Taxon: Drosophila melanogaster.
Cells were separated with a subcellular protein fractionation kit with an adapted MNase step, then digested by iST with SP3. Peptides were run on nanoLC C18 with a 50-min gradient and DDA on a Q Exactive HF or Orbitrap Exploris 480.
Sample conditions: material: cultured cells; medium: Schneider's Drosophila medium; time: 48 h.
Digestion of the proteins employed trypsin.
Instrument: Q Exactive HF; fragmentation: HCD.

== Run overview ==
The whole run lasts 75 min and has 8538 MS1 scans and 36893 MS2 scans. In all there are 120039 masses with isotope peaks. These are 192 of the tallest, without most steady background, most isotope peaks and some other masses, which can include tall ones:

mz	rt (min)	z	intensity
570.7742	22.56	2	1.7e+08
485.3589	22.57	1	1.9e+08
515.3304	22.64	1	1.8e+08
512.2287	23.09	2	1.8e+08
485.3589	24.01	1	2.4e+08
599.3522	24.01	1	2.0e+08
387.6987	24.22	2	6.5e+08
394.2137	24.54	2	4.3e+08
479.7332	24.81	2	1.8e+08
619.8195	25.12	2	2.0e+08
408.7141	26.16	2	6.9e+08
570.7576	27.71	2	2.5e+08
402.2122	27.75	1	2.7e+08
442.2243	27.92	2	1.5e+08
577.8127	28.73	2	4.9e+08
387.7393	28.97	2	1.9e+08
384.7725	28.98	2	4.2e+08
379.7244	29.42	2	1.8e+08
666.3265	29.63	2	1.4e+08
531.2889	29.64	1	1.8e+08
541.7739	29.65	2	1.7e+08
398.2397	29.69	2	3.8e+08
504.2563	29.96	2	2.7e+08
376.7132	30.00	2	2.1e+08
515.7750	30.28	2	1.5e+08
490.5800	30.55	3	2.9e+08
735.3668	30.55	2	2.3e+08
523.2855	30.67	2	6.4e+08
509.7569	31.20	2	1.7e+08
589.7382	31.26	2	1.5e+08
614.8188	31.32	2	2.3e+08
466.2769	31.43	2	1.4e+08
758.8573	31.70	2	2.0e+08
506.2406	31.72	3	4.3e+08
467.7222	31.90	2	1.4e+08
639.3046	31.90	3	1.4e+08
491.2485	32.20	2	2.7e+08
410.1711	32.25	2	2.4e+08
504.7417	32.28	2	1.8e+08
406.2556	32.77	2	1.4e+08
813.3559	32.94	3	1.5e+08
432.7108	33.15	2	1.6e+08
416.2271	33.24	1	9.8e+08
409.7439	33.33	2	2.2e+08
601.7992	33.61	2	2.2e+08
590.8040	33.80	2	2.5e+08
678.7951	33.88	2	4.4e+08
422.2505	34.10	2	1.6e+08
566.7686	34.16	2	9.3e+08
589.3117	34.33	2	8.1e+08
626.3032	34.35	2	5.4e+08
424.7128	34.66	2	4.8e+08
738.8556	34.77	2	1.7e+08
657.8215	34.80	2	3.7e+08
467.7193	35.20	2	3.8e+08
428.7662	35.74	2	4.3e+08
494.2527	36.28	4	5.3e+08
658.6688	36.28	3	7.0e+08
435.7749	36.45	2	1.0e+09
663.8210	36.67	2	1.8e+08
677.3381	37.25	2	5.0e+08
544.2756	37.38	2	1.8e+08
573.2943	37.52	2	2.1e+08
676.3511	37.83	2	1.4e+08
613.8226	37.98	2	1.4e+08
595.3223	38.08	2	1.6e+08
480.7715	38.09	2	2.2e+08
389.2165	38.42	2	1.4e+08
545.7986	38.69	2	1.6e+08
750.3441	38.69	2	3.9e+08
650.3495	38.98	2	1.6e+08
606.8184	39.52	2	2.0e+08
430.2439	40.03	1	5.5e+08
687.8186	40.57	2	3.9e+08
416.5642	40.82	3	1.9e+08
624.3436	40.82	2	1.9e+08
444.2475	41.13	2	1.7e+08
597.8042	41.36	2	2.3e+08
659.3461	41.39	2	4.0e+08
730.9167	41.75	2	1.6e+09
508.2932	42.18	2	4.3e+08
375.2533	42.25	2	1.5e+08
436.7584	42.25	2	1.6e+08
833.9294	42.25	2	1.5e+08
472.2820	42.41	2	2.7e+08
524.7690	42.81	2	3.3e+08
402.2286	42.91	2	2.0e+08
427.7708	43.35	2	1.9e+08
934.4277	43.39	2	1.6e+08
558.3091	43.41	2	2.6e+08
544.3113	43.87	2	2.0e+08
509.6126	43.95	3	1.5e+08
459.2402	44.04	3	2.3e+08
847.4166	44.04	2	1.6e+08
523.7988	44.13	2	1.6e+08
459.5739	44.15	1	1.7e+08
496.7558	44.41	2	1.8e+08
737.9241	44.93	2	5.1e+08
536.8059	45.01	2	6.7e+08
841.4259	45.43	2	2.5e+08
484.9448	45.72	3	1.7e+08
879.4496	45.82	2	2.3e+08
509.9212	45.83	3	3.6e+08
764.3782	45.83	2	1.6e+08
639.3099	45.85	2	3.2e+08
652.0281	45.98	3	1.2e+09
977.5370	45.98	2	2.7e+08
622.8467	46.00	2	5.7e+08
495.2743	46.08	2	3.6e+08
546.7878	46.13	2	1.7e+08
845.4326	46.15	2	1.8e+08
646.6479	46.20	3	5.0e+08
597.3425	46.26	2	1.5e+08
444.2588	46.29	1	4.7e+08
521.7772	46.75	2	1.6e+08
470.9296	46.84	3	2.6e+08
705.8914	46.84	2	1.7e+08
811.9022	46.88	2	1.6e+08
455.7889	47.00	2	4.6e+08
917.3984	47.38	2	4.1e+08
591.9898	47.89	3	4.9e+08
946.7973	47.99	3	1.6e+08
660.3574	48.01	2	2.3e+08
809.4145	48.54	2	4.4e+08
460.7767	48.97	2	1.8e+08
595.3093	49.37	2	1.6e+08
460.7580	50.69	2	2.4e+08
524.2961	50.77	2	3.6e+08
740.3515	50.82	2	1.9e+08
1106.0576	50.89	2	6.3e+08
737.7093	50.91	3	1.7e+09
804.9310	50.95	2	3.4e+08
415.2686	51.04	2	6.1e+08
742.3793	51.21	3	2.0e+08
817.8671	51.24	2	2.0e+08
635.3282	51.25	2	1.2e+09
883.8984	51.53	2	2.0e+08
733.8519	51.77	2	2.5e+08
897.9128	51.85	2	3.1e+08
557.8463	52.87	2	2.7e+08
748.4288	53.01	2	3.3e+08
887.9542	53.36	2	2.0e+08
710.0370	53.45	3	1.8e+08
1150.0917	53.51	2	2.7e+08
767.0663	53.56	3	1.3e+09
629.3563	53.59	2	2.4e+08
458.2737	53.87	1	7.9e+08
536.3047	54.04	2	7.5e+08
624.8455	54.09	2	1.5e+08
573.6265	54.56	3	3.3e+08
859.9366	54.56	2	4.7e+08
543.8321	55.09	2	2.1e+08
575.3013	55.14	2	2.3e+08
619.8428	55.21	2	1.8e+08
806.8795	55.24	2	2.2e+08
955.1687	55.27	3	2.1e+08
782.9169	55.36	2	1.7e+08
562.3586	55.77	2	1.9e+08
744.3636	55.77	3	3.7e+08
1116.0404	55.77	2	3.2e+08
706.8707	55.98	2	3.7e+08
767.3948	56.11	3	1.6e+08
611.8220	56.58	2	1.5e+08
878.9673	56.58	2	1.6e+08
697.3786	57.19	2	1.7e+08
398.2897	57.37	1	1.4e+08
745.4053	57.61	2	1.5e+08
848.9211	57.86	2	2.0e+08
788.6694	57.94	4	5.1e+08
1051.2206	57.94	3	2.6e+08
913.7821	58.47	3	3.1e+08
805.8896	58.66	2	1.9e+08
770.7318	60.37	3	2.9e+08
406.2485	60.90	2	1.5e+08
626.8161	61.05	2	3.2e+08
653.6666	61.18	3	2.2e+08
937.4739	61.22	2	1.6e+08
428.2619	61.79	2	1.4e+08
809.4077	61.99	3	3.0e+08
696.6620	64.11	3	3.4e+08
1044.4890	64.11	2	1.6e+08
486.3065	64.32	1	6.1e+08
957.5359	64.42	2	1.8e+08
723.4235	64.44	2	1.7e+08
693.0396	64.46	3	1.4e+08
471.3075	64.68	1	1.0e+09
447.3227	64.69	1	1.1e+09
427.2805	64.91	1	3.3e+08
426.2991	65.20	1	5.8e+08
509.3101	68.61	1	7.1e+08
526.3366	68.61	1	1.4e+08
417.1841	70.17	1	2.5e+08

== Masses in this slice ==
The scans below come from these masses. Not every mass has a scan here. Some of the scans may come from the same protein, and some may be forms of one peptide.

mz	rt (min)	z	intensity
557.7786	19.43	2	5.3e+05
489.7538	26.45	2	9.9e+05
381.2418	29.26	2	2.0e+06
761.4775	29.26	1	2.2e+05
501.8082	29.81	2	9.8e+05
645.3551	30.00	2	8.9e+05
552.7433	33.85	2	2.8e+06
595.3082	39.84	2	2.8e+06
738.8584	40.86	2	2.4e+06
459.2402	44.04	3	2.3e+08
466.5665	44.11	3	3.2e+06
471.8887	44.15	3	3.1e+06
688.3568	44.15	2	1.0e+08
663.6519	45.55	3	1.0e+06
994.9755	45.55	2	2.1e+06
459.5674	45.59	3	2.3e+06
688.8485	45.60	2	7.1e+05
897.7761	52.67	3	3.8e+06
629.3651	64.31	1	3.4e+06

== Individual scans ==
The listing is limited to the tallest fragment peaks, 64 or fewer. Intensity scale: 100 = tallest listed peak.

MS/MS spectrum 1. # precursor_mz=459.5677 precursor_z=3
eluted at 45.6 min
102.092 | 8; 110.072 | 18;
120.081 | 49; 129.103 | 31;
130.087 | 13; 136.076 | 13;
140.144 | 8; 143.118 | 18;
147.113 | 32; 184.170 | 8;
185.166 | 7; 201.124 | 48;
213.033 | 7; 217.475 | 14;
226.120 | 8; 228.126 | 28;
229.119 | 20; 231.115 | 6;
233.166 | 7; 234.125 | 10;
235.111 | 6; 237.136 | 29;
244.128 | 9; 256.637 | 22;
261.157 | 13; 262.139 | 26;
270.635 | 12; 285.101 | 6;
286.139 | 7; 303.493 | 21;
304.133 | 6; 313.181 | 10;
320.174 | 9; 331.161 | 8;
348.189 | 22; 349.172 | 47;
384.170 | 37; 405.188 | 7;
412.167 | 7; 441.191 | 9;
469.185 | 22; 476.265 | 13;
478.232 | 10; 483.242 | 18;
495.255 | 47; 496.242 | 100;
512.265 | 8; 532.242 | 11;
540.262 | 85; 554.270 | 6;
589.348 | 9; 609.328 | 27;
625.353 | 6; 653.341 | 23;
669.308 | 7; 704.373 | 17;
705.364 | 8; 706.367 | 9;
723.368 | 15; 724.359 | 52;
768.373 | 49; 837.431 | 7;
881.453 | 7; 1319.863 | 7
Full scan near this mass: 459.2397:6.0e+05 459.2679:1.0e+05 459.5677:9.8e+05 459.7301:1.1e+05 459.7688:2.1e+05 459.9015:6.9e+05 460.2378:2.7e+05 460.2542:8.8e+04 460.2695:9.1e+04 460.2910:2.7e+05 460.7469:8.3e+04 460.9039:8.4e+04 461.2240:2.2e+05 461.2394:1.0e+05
Suggested sequence: VHM[+15.9949]VGIDIFSN[+0.9840]K, 0.90
From: Eukaryotic translation initiation factor 5A (eEF5, Q9GU68)
Annotated peaks:
H immonium: 110.072
F immonium: 120.081
y1-H2O: 129.103
y1-NH3: 130.087
y1: 147.113
internal ID-CO: 201.124
internal ID: 229.119
b2: 237.136
y2-H2O: 244.128
y2: 262.139
b5^2+: 270.635
internal HM[+15.9949]: 285.101
internal GID: 286.139
internal M[+15.9949]VG: 304.133
b3-CH4SO: 320.174
y3-H2O: 331.161
y3: 349.172
b3: 384.170
internal HM[+15.9949]VG: 441.191
b5-CH4SO: 476.265
y4-H2O: 478.232
b4: 483.242
y4: 496.242
a5: 512.265
b5: 540.262
b6-CH4SO: 589.348
y5: 609.328
a6: 625.353
b6: 653.341
b7-CH4SO: 704.373
y6: 724.359
b7: 768.373
y7: 837.431
b8: 881.453

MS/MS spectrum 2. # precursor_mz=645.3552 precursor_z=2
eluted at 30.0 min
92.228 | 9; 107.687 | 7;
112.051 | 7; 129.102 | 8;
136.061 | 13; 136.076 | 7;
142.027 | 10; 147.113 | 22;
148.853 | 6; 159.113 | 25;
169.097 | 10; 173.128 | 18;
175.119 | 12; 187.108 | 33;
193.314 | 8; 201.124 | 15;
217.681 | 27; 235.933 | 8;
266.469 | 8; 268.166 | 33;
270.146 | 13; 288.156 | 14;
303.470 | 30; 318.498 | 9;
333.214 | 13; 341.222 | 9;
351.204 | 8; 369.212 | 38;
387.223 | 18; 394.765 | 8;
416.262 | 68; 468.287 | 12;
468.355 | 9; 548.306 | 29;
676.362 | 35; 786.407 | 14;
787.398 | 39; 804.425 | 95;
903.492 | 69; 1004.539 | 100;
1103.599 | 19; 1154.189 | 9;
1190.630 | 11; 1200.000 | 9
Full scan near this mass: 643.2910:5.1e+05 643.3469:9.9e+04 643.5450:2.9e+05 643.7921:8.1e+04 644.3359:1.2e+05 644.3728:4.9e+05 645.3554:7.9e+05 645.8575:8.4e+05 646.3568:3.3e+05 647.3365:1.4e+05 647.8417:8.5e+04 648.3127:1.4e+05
Suggested sequence: VSVTVQQSQSVK, 0.99
From: Drebrin-like protein (Abp1, Q9VU84)
Annotated peaks:
y1-H2O: 129.102
y1: 147.113
a2: 159.113
b2-H2O: 169.097
internal VT-CO: 173.128
b2: 187.108
internal VT: 201.124
b3-H2O: 268.166
internal SVT-H2O: 270.146
internal SVT: 288.156
y3: 333.214
b4-H2O: 369.212
b4: 387.223
b5-H2O: 468.287
y5: 548.306
y6: 676.362
y7-H2O: 786.407
y7-NH3: 787.398
y7: 804.425
y8: 903.492
y9: 1004.539
y10: 1103.599
y11: 1190.630

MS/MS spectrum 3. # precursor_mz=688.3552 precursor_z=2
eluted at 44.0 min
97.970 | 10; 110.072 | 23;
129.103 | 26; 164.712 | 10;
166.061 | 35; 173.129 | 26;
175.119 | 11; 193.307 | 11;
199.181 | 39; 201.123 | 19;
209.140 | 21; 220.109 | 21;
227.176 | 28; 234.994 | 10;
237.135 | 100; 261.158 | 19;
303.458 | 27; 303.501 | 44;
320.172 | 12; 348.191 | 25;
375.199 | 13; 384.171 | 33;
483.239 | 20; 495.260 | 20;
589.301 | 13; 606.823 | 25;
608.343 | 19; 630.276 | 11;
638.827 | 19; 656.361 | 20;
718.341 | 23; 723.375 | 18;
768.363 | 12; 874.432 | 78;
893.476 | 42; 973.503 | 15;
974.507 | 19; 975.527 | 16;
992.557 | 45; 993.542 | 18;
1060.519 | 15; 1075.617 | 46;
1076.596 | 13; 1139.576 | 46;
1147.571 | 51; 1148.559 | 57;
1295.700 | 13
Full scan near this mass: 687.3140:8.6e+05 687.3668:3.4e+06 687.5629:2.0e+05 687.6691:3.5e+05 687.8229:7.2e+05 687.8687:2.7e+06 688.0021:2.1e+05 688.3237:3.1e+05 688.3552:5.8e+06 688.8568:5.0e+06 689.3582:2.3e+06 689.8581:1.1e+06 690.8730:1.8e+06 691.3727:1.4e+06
Compared with scan 1, the neutral mass is about 0.99 Da lighter. The peaks in common include that scan's b2, b3, b4 and b7. Shifted by that mass: scan 1's y2 to 261.158, y3 to 348.191, y4 to 495.260, y5 to 608.343, y6 to 723.375.
Suggested sequence: VHM[+15.9949]VGIDIFSNK, 0.99
From: Eukaryotic translation initiation factor 5A (eEF5, Q9GU68)
Annotated peaks:
H immonium: 110.072
y1-H2O: 129.103
a2: 209.140
b2: 237.135
y2: 261.158
b3-CH4SO: 320.172
y3: 348.191
b3: 384.171
b4: 483.239
y4: 495.260
y11-CH4SO^2+: 606.823
y5: 608.343
y11^2+: 638.827
precursor-CH4SO^2+: 656.361
y6: 723.375
b7: 768.363
y8: 893.476
y9-NH3: 975.527
y9: 992.557
y10: 1139.576
Likely also present: ILSSVGVEVDAER/2 at m/z 687.37, with y1 175.119, b2 227.176, y3 375.199, y5 589.301, y6 718.341, y8 874.432, y9 973.503, y11 1147.571

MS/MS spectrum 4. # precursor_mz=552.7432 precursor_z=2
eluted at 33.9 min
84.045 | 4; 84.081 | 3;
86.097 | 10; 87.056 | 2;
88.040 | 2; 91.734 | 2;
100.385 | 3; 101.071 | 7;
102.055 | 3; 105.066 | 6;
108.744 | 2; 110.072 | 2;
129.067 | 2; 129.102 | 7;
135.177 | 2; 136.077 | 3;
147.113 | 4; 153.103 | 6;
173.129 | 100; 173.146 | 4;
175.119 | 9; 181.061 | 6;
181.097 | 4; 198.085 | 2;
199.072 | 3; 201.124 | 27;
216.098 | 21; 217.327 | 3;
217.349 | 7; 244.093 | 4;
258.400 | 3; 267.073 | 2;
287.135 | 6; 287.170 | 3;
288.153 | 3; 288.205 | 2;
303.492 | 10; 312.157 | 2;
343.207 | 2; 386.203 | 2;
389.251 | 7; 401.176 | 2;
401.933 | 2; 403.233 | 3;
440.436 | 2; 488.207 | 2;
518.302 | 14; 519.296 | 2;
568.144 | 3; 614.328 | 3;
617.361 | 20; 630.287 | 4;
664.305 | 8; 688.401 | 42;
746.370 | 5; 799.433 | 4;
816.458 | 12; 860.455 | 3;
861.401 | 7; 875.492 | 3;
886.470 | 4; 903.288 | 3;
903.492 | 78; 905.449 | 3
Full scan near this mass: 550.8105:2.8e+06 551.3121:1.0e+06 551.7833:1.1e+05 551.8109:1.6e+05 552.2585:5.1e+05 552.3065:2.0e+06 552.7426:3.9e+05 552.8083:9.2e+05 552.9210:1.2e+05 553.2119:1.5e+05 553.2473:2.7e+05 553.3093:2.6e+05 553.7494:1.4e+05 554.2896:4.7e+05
Suggested sequence: NEDDIDLDR, 0.90
From: Drebrin-like protein (Abp1, Q9VU84)
Annotated peaks:
E-H2O immonium: 84.045
L/I immonium: 86.097
a1: 87.056
D immonium: 88.040
E immonium: 102.055
y1: 175.119
a2: 216.098
b2: 244.093
y3-NH3: 386.203
y3: 403.233
y6: 746.370
y7: 861.401
Likely also present: TVSQAVETIR/2 at m/z 552.31, with b2 201.124, y2 288.205, y3 389.251, y5 617.361, y6 688.401, y7 816.458, y8 903.492

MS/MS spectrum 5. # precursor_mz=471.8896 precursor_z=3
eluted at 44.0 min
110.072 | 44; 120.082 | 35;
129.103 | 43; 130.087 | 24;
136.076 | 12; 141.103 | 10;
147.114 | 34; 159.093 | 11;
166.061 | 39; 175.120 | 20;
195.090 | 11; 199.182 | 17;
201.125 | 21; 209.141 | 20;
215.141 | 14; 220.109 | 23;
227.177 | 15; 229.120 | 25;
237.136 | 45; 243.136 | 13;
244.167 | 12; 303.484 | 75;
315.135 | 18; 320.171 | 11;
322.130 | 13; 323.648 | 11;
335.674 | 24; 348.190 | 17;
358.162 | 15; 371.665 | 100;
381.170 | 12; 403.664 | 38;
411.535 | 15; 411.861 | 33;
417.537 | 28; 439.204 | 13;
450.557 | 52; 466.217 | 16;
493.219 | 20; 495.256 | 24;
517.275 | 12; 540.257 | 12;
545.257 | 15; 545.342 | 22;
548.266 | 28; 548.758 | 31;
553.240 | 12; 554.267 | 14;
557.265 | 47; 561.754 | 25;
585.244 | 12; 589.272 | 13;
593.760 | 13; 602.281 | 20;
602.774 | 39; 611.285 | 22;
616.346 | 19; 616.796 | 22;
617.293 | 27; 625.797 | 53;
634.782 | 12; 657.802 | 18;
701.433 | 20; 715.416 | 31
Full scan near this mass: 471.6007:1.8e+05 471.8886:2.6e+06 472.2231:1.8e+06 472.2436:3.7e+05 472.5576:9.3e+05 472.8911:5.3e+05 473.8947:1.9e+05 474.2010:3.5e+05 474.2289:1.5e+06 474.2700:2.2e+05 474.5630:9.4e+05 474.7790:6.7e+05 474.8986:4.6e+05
Relative to scan 3, this peptide measures about 37.95 Da heavier. Recurring here: scan 3's b2, y3 and y4. Moved by the same mass, divided by the ion's charge: that scan's y11^2+ to 657.802.
Suggested sequence: VHM[+15.9949]VGIDIFSNK and a calcium ion in place of two protons (+37.947 Da), position not fixed by the fragments, 0.90
From: Eukaryotic translation initiation factor 5A (eEF5, Q9GU68)
Annotated peaks:
H immonium: 110.072
F immonium: 120.082
y1-H2O: 129.103
y1-NH3: 130.087
y1: 147.114
a2: 209.141
b2: 237.136
b3-CH4SO: 320.171
y3: 348.190
y6^2+: 381.170
b7^2+: 403.664
precursor-CH4SO^3+: 450.557
y8^2+: 466.217
y4: 495.256
b5: 540.257
y10^2+: 589.272
y11-CH4SO^2+: 625.797
y11^2+: 657.802

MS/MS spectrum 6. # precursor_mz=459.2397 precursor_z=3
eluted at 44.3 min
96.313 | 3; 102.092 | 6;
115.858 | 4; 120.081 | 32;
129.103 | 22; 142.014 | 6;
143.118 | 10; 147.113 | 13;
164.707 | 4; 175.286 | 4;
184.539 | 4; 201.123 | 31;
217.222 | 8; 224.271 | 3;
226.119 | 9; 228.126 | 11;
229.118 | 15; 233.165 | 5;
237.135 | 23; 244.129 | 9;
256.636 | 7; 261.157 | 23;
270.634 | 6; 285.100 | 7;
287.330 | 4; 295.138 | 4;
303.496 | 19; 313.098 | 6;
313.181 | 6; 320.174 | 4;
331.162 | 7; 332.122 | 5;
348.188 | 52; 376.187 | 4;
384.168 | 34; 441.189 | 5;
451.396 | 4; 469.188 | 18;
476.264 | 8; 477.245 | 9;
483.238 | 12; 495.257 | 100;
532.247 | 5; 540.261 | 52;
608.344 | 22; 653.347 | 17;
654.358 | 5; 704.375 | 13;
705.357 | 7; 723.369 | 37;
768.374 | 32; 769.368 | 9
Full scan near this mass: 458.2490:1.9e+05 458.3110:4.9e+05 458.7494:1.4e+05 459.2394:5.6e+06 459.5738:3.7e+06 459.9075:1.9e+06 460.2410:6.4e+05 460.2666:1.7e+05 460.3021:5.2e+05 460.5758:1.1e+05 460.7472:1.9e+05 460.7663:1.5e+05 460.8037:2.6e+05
Same neutral mass as scan 3, at another charge and at about the same time. The peaks in common include scan 3's b3, b4, b7, y2, y3, y4, y5 and y6.
Suggested sequence: VHM[+15.9949]VGIDIFSNK, 0.99
From: Eukaryotic translation initiation factor 5A (eEF5, Q9GU68)
Annotated peaks:
F immonium: 120.081
y1-H2O: 129.103
y1: 147.113
internal ID-CO: 201.123
internal ID: 229.118
b2: 237.135
y2-NH3: 244.129
y2: 261.157
b5^2+: 270.634
internal HM[+15.9949]: 285.100
b3-CH4SO: 320.174
y3-NH3: 331.162
y3: 348.188
internal DIF: 376.187
b3: 384.168
internal HM[+15.9949]VG: 441.189
b5-CH4SO: 476.264
y4-H2O: 477.245
b4: 483.238
y4: 495.257
b5: 540.261
y5: 608.344
b6: 653.347
b7-CH4SO: 704.375
y6-H2O: 705.357
y6: 723.369
b7: 768.374

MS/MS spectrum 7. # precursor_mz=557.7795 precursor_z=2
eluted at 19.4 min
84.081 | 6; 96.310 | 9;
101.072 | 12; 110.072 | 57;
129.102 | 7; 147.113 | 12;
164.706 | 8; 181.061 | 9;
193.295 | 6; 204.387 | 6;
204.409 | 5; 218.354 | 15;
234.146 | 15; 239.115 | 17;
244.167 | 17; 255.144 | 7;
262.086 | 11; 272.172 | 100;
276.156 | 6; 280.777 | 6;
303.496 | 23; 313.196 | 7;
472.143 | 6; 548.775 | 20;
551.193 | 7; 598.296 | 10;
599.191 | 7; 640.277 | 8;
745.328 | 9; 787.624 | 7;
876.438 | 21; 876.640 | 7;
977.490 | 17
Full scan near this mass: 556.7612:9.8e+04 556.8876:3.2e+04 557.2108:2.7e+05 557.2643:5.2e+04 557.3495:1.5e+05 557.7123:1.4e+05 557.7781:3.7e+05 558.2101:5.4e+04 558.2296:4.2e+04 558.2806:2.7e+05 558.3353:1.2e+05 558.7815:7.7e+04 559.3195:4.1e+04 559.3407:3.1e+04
Suggested sequence: HTSEGQLQSK, 0.99
From: Drebrin-like protein (Abp1, Q9VU84)
Annotated peaks:
K-NH3 immonium: 84.081
Q immonium: 101.072
H immonium: 110.072
y1-H2O: 129.102
y1: 147.113
y2: 234.146
b2: 239.115
precursor-H2O^2+: 548.775
b6: 640.277
y8: 876.438
y9: 977.490

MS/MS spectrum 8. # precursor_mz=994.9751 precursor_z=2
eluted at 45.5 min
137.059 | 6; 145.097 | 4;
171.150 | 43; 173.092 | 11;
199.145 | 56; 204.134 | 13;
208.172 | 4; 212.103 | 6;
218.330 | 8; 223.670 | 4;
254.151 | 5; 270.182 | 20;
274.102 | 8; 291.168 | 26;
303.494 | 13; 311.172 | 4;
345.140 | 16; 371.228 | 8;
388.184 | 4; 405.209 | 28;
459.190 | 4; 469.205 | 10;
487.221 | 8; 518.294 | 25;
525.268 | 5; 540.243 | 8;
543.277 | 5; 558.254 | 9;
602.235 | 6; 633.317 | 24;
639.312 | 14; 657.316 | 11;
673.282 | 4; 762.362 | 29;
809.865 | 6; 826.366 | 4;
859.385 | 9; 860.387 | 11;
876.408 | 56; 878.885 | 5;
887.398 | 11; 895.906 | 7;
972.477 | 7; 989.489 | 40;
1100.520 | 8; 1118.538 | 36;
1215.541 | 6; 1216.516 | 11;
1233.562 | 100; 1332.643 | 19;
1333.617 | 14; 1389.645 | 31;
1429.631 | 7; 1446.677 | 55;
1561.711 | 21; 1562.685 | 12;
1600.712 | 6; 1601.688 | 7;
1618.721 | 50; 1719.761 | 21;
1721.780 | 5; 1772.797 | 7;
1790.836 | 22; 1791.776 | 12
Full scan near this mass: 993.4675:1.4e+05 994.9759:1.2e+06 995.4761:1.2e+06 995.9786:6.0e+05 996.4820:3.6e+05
Suggested sequence: VVATGDGGVDELNEDLNSGK, 0.99
From: Drebrin-like protein (Abp1, Q9VU84)
Annotated peaks:
internal AT-CO: 145.097
a2: 171.150
internal AT: 173.092
b2: 199.145
y2: 204.134
b3: 270.182
internal TGD: 274.102
y3: 291.168
internal ATGD: 345.140
b4: 371.228
y4-NH3: 388.184
y4: 405.209
y5: 518.294
b6-H2O: 525.268
b6: 543.277
y6: 633.317
b8-H2O: 639.312
b8: 657.316
y7: 762.362
y16^2+: 809.865
y8-NH3: 859.385
y17^2+: 860.387
y8: 876.408
y18-NH3^2+: 887.398
y18^2+: 895.906
y9-NH3: 972.477
y9: 989.489
y10-H2O: 1100.520
y10: 1118.538
y11-H2O: 1215.541
y11: 1233.562
y12: 1332.643
y13: 1389.645
y14-NH3: 1429.631
y14: 1446.677
y15: 1561.711
y16-H2O: 1600.712
y16-NH3: 1601.688
y16: 1618.721
y17: 1719.761
y18-H2O: 1772.797

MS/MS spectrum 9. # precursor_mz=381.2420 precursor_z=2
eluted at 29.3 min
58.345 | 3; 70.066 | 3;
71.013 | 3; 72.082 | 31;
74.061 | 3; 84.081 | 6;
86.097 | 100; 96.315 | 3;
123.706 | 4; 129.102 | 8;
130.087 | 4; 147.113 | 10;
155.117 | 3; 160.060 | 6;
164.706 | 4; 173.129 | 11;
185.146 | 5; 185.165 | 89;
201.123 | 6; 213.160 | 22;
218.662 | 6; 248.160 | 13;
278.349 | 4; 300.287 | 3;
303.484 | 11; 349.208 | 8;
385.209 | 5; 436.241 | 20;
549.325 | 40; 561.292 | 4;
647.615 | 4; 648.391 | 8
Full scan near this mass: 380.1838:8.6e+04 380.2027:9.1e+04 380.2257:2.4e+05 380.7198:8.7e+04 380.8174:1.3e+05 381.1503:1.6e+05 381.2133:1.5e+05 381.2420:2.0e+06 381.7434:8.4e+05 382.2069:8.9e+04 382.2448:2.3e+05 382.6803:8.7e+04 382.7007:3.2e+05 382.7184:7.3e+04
Suggested sequence: LVISTTK, 0.99
From: Drebrin-like protein (Abp1, Q9VU84)
Annotated peaks:
V immonium: 72.082
T immonium: 74.061
K-NH3 immonium: 84.081
L/I immonium: 86.097
y1-H2O: 129.102
y1-NH3: 130.087
y1: 147.113
internal IS-CO: 173.129
a2: 185.165
internal IS: 201.123
b2: 213.160
y2: 248.160
y3: 349.208
y4: 436.241
y5: 549.325
y6: 648.391

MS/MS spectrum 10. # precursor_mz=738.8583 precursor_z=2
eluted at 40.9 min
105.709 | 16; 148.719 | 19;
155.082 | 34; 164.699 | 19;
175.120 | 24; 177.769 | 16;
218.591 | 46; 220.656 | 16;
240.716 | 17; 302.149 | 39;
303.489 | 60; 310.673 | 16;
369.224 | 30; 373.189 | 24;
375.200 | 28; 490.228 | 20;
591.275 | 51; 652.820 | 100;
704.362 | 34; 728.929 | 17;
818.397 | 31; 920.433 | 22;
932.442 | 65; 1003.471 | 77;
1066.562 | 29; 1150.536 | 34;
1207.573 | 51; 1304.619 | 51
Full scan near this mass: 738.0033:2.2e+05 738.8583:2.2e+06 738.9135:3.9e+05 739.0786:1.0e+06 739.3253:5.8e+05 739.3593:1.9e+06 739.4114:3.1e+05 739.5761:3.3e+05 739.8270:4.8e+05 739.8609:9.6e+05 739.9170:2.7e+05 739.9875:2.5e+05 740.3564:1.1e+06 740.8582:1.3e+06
Suggested sequence: TAPGFANNLTDAER, 0.99
From: Drebrin-like protein (Abp1, Q9VU84)
Annotated peaks:
b2-H2O: 155.082
y1: 175.120
internal PGF: 302.149
internal APGF: 373.189
y3: 375.200
y4: 490.228
y5: 591.275
y12^2+: 652.820
y6: 704.362
y7: 818.397
y8: 932.442
y9: 1003.471
y10: 1150.536
y11: 1207.573
y12: 1304.619

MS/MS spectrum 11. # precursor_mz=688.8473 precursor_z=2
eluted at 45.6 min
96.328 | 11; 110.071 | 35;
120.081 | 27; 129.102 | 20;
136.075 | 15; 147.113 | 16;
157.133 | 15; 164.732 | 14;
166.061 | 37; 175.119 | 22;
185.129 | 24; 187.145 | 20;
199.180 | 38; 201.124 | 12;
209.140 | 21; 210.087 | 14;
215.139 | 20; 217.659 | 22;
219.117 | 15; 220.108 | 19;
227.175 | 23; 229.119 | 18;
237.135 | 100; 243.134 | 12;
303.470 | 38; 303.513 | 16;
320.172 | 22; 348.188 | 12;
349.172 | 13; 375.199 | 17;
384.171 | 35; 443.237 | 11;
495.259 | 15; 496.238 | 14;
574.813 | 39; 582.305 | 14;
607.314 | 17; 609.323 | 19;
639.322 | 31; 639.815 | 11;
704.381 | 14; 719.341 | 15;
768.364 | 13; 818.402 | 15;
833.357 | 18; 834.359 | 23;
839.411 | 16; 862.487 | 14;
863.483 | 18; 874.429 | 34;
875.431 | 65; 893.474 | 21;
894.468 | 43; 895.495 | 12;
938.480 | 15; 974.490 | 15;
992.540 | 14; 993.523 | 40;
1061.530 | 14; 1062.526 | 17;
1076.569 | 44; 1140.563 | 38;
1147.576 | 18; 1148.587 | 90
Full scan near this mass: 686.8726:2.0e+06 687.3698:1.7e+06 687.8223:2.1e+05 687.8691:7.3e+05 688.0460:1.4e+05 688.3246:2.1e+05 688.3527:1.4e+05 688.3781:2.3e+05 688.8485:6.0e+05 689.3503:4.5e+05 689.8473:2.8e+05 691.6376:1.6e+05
Same neutral mass as scan 1, at another charge and at about the same time. The peaks in common include scan 1's b2, b3, b7, y1, y3, y4 and y5.
Suggested sequence: VHM[+15.9949]VGIDIFSN[+0.9840]K, 0.95
From: Eukaryotic translation initiation factor 5A (eEF5, Q9GU68)
Annotated peaks:
H immonium: 110.071
F immonium: 120.081
y1-H2O: 129.102
y1: 147.113
a2: 209.140
b2: 237.135
b3-CH4SO: 320.172
y3: 349.172
b3: 384.171
y4: 496.238
y11-CH4SO^2+: 607.314
y5: 609.323
y11^2+: 639.322
b7: 768.364
y8: 894.468
y9: 993.523
y10-CH4SO: 1076.569
y10: 1140.563

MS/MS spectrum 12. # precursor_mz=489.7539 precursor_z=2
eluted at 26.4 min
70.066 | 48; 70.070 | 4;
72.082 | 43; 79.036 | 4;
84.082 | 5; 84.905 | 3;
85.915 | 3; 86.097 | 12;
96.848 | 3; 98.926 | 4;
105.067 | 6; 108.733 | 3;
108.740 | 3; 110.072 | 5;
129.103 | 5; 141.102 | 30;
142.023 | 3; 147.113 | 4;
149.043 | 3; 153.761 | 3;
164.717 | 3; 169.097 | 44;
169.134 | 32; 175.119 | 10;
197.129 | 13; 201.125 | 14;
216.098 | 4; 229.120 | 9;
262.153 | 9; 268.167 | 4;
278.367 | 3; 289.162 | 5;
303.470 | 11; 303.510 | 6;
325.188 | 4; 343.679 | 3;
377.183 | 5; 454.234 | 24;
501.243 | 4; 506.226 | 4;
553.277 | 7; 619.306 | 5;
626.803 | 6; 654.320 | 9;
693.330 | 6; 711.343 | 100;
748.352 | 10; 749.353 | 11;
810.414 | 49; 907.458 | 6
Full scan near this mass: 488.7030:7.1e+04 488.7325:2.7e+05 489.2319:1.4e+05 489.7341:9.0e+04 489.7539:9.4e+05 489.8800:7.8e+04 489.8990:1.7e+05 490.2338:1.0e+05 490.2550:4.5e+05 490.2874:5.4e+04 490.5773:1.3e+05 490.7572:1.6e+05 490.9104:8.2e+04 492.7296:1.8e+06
Suggested sequence: APVGTNYTR, 0.99
From: Drebrin-like protein (Abp1, Q9VU84)
Annotated peaks:
P immonium: 70.066
V immonium: 72.082
a2: 141.102
b2: 169.097
internal PV-CO: 169.134
y1: 175.119
internal PV: 197.129
internal TN: 216.098
b3: 268.167
b4: 325.188
y8^2+: 454.234
y4: 553.277
y5: 654.320
y6-H2O: 693.330
y6: 711.343
y7: 810.414
y8: 907.458

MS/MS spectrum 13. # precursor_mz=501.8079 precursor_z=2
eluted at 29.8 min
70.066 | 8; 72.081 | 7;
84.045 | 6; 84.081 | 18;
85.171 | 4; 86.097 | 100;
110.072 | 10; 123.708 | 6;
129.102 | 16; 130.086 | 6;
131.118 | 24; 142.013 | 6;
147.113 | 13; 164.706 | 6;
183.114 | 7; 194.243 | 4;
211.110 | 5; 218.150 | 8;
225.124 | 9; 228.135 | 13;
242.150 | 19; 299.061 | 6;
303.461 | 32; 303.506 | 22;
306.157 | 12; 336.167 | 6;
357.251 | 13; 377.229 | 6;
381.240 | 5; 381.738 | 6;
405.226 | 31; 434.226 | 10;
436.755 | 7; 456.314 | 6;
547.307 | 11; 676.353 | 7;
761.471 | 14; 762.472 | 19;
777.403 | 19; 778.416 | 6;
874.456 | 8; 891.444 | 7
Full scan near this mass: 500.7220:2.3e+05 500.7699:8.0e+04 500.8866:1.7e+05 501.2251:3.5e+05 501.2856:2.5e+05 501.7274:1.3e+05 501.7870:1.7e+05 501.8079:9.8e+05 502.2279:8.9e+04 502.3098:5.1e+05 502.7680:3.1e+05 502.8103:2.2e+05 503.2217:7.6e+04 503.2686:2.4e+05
Suggested sequence: LQPAHVPIK, 0.98
From: Drebrin-like protein (Abp1, Q9VU84)
Annotated peaks:
P immonium: 70.066
V immonium: 72.081
Q-NH3 immonium: 84.045
K-NH3 immonium: 84.081
L/I immonium: 86.097
H immonium: 110.072
y1-H2O: 129.102
y1-NH3: 130.086
y1: 147.113
b2-NH3: 225.124
b2: 242.150
internal PAH: 306.157
y3: 357.251
y7^2+: 381.240
internal PAHV: 405.226
y8-NH3^2+: 436.755
y4: 456.314
b5: 547.307
y7: 761.471

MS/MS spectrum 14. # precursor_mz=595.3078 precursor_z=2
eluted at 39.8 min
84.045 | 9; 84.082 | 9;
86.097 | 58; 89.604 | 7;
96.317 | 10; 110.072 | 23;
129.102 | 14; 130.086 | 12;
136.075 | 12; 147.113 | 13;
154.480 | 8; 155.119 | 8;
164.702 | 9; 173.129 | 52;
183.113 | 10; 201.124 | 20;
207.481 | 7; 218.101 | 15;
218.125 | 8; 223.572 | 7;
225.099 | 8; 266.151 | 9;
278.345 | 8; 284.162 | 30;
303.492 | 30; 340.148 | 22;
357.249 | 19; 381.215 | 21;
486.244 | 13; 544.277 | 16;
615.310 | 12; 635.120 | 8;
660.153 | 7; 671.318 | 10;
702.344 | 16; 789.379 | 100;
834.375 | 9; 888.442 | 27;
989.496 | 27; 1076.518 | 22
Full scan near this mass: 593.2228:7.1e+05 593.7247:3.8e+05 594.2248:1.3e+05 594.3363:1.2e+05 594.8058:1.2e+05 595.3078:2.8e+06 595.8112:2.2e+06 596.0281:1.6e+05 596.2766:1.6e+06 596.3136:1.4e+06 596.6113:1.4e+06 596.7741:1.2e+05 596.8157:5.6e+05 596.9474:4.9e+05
Suggested sequence: LSTVSSAYSFK, 0.99
From: Drebrin-like protein (Abp1, Q9VU84)
Annotated peaks:
K-NH3 immonium: 84.082
L/I immonium: 86.097
y1-H2O: 129.102
y1-NH3: 130.086
Y immonium: 136.075
y1: 147.113
a2: 173.129
b2-H2O: 183.113
b2: 201.124
b3-H2O: 284.162
y3: 381.215
y9-H2O^2+: 486.244
y4: 544.277
y5: 615.310
y6: 702.344
y7: 789.379
y8: 888.442
y9: 989.496
y10: 1076.518

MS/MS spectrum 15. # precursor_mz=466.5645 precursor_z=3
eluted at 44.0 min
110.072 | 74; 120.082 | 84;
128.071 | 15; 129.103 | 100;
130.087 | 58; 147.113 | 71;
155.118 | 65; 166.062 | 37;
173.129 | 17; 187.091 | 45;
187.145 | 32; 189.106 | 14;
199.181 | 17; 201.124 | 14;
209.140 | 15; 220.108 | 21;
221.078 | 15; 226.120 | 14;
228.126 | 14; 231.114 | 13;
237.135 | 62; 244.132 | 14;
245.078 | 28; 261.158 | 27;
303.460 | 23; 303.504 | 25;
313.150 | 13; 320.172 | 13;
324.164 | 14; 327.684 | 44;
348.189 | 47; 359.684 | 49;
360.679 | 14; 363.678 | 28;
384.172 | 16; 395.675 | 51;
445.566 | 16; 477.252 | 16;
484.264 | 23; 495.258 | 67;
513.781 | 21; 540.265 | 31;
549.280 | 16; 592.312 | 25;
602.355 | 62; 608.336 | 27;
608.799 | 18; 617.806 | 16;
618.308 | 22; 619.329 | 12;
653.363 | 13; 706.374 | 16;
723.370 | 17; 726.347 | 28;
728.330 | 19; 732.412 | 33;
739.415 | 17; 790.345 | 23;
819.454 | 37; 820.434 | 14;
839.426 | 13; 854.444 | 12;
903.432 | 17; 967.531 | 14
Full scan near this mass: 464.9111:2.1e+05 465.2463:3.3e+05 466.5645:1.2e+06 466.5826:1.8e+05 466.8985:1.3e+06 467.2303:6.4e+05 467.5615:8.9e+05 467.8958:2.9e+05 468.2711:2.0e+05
Against scan 6, the neutral mass is about 21.97 Da heavier. Shared peaks include that scan's b2, b3, b5, y1, y2, y3, y4 and y5. Shifted by that mass: that scan's b7 to 790.345.
Suggested sequence: VHM[+15.9949]VGIDIFSNK plus a sodium ion in place of a proton (+21.982 Da), site not determined, 0.90
From: Eukaryotic translation initiation factor 5A (eEF5, Q9GU68)
Annotated peaks:
H immonium: 110.072
F immonium: 120.082
y1-H2O: 129.103
y1-NH3: 130.087
y1: 147.113
a2: 209.140
b2: 237.135
y2-NH3: 244.132
y2: 261.158
b3-CH4SO: 320.172
y3: 348.189
b3: 384.172
b7^2+: 395.675
y4-H2O: 477.252
y4: 495.258
b5: 540.265
y5: 608.336
y6-NH3: 728.330
b7: 790.345
b8: 903.432

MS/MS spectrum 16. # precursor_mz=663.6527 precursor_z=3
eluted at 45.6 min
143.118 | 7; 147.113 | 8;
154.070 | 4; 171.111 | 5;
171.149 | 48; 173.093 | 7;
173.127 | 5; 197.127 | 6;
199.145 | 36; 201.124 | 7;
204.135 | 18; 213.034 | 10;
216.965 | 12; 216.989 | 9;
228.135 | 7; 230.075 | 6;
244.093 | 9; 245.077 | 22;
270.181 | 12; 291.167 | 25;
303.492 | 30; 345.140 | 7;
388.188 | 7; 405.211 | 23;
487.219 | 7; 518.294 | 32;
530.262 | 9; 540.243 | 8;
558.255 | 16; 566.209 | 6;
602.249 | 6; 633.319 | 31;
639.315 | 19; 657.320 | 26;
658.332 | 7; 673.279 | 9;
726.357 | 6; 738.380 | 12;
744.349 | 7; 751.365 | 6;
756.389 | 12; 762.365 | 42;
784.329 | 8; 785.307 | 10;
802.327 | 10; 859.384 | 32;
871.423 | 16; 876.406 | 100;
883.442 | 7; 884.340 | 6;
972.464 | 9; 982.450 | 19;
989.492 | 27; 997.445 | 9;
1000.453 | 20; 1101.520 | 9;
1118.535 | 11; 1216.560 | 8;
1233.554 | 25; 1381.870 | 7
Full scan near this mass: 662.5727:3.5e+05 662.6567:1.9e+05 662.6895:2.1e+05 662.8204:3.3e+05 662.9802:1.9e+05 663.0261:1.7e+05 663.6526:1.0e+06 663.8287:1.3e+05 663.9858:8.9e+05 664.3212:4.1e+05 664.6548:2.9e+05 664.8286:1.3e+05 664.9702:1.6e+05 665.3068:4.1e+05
The same neutral mass as scan 8, at another charge and at about the same time. Recurring here: scan 8's y4, y5, y6, y7, y8, y9, y10 and y11.
Suggested sequence: VVATGDGGVDELNEDLNSGK, 0.99
From: Drebrin-like protein (Abp1, Q9VU84)
Annotated peaks:
y1: 147.113
a2: 171.149
internal AT: 173.093
b2: 199.145
y2: 204.135
internal LN: 228.135
internal NE: 244.093
internal DE: 245.077
b3: 270.181
y3: 291.167
internal ATGD: 345.140
y4-NH3: 388.188
y4: 405.211
y5: 518.294
y6: 633.319
b8-H2O: 639.315
b8: 657.320
b9-H2O: 738.380
y7-H2O: 744.349
b9: 756.389
y7: 762.365
y8-NH3: 859.384
b10: 871.423
y8: 876.406
y9-NH3: 972.464
b11-H2O: 982.450
y9: 989.492
b11: 1000.453
y10-NH3: 1101.520
y10: 1118.535
y11: 1233.554

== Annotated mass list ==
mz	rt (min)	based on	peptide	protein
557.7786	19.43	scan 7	HTSEGQLQSK	Abp1
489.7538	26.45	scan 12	APVGTNYTR	Abp1
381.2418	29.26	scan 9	LVISTTK	Abp1
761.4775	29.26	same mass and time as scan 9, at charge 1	LVISTTK	Abp1
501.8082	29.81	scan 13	LQPAHVPIK	Abp1
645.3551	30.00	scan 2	VSVTVQQSQSVK	Abp1
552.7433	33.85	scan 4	NEDDIDLDR	Abp1
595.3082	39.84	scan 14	LSTVSSAYSFK	Abp1
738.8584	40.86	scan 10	TAPGFANNLTDAER	Abp1
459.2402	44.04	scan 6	VHM[+15.9949]VGIDIFSNK	eEF5
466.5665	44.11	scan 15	VHM[+15.9949]VGIDIFSNK and a sodium ion in place of a proton (+21.982 Da), position not fixed by the fragments	eEF5
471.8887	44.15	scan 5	VHM[+15.9949]VGIDIFSNK with a calcium ion in place of two protons (+37.947 Da); the site is not settled	eEF5
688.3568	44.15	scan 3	VHM[+15.9949]VGIDIFSNK	eEF5
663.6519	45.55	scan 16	VVATGDGGVDELNEDLNSGK	Abp1
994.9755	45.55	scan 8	VVATGDGGVDELNEDLNSGK	Abp1
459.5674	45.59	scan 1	VHM[+15.9949]VGIDIFSN[+0.9840]K	eEF5
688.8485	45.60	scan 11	VHM[+15.9949]VGIDIFSN[+0.9840]K	eEF5
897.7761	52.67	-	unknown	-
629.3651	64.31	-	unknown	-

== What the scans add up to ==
- Scans 2, 4, 7, 8, 9, 10, 12, 13, 14 and 16: 9 peptides of Drebrin-like protein (Abp1, Q9VU84). These scans cover residues 42-61, 119-127, 132-142, 153-161, 220-235, 246-259, 286-295 and 432-443 of its 531 residues.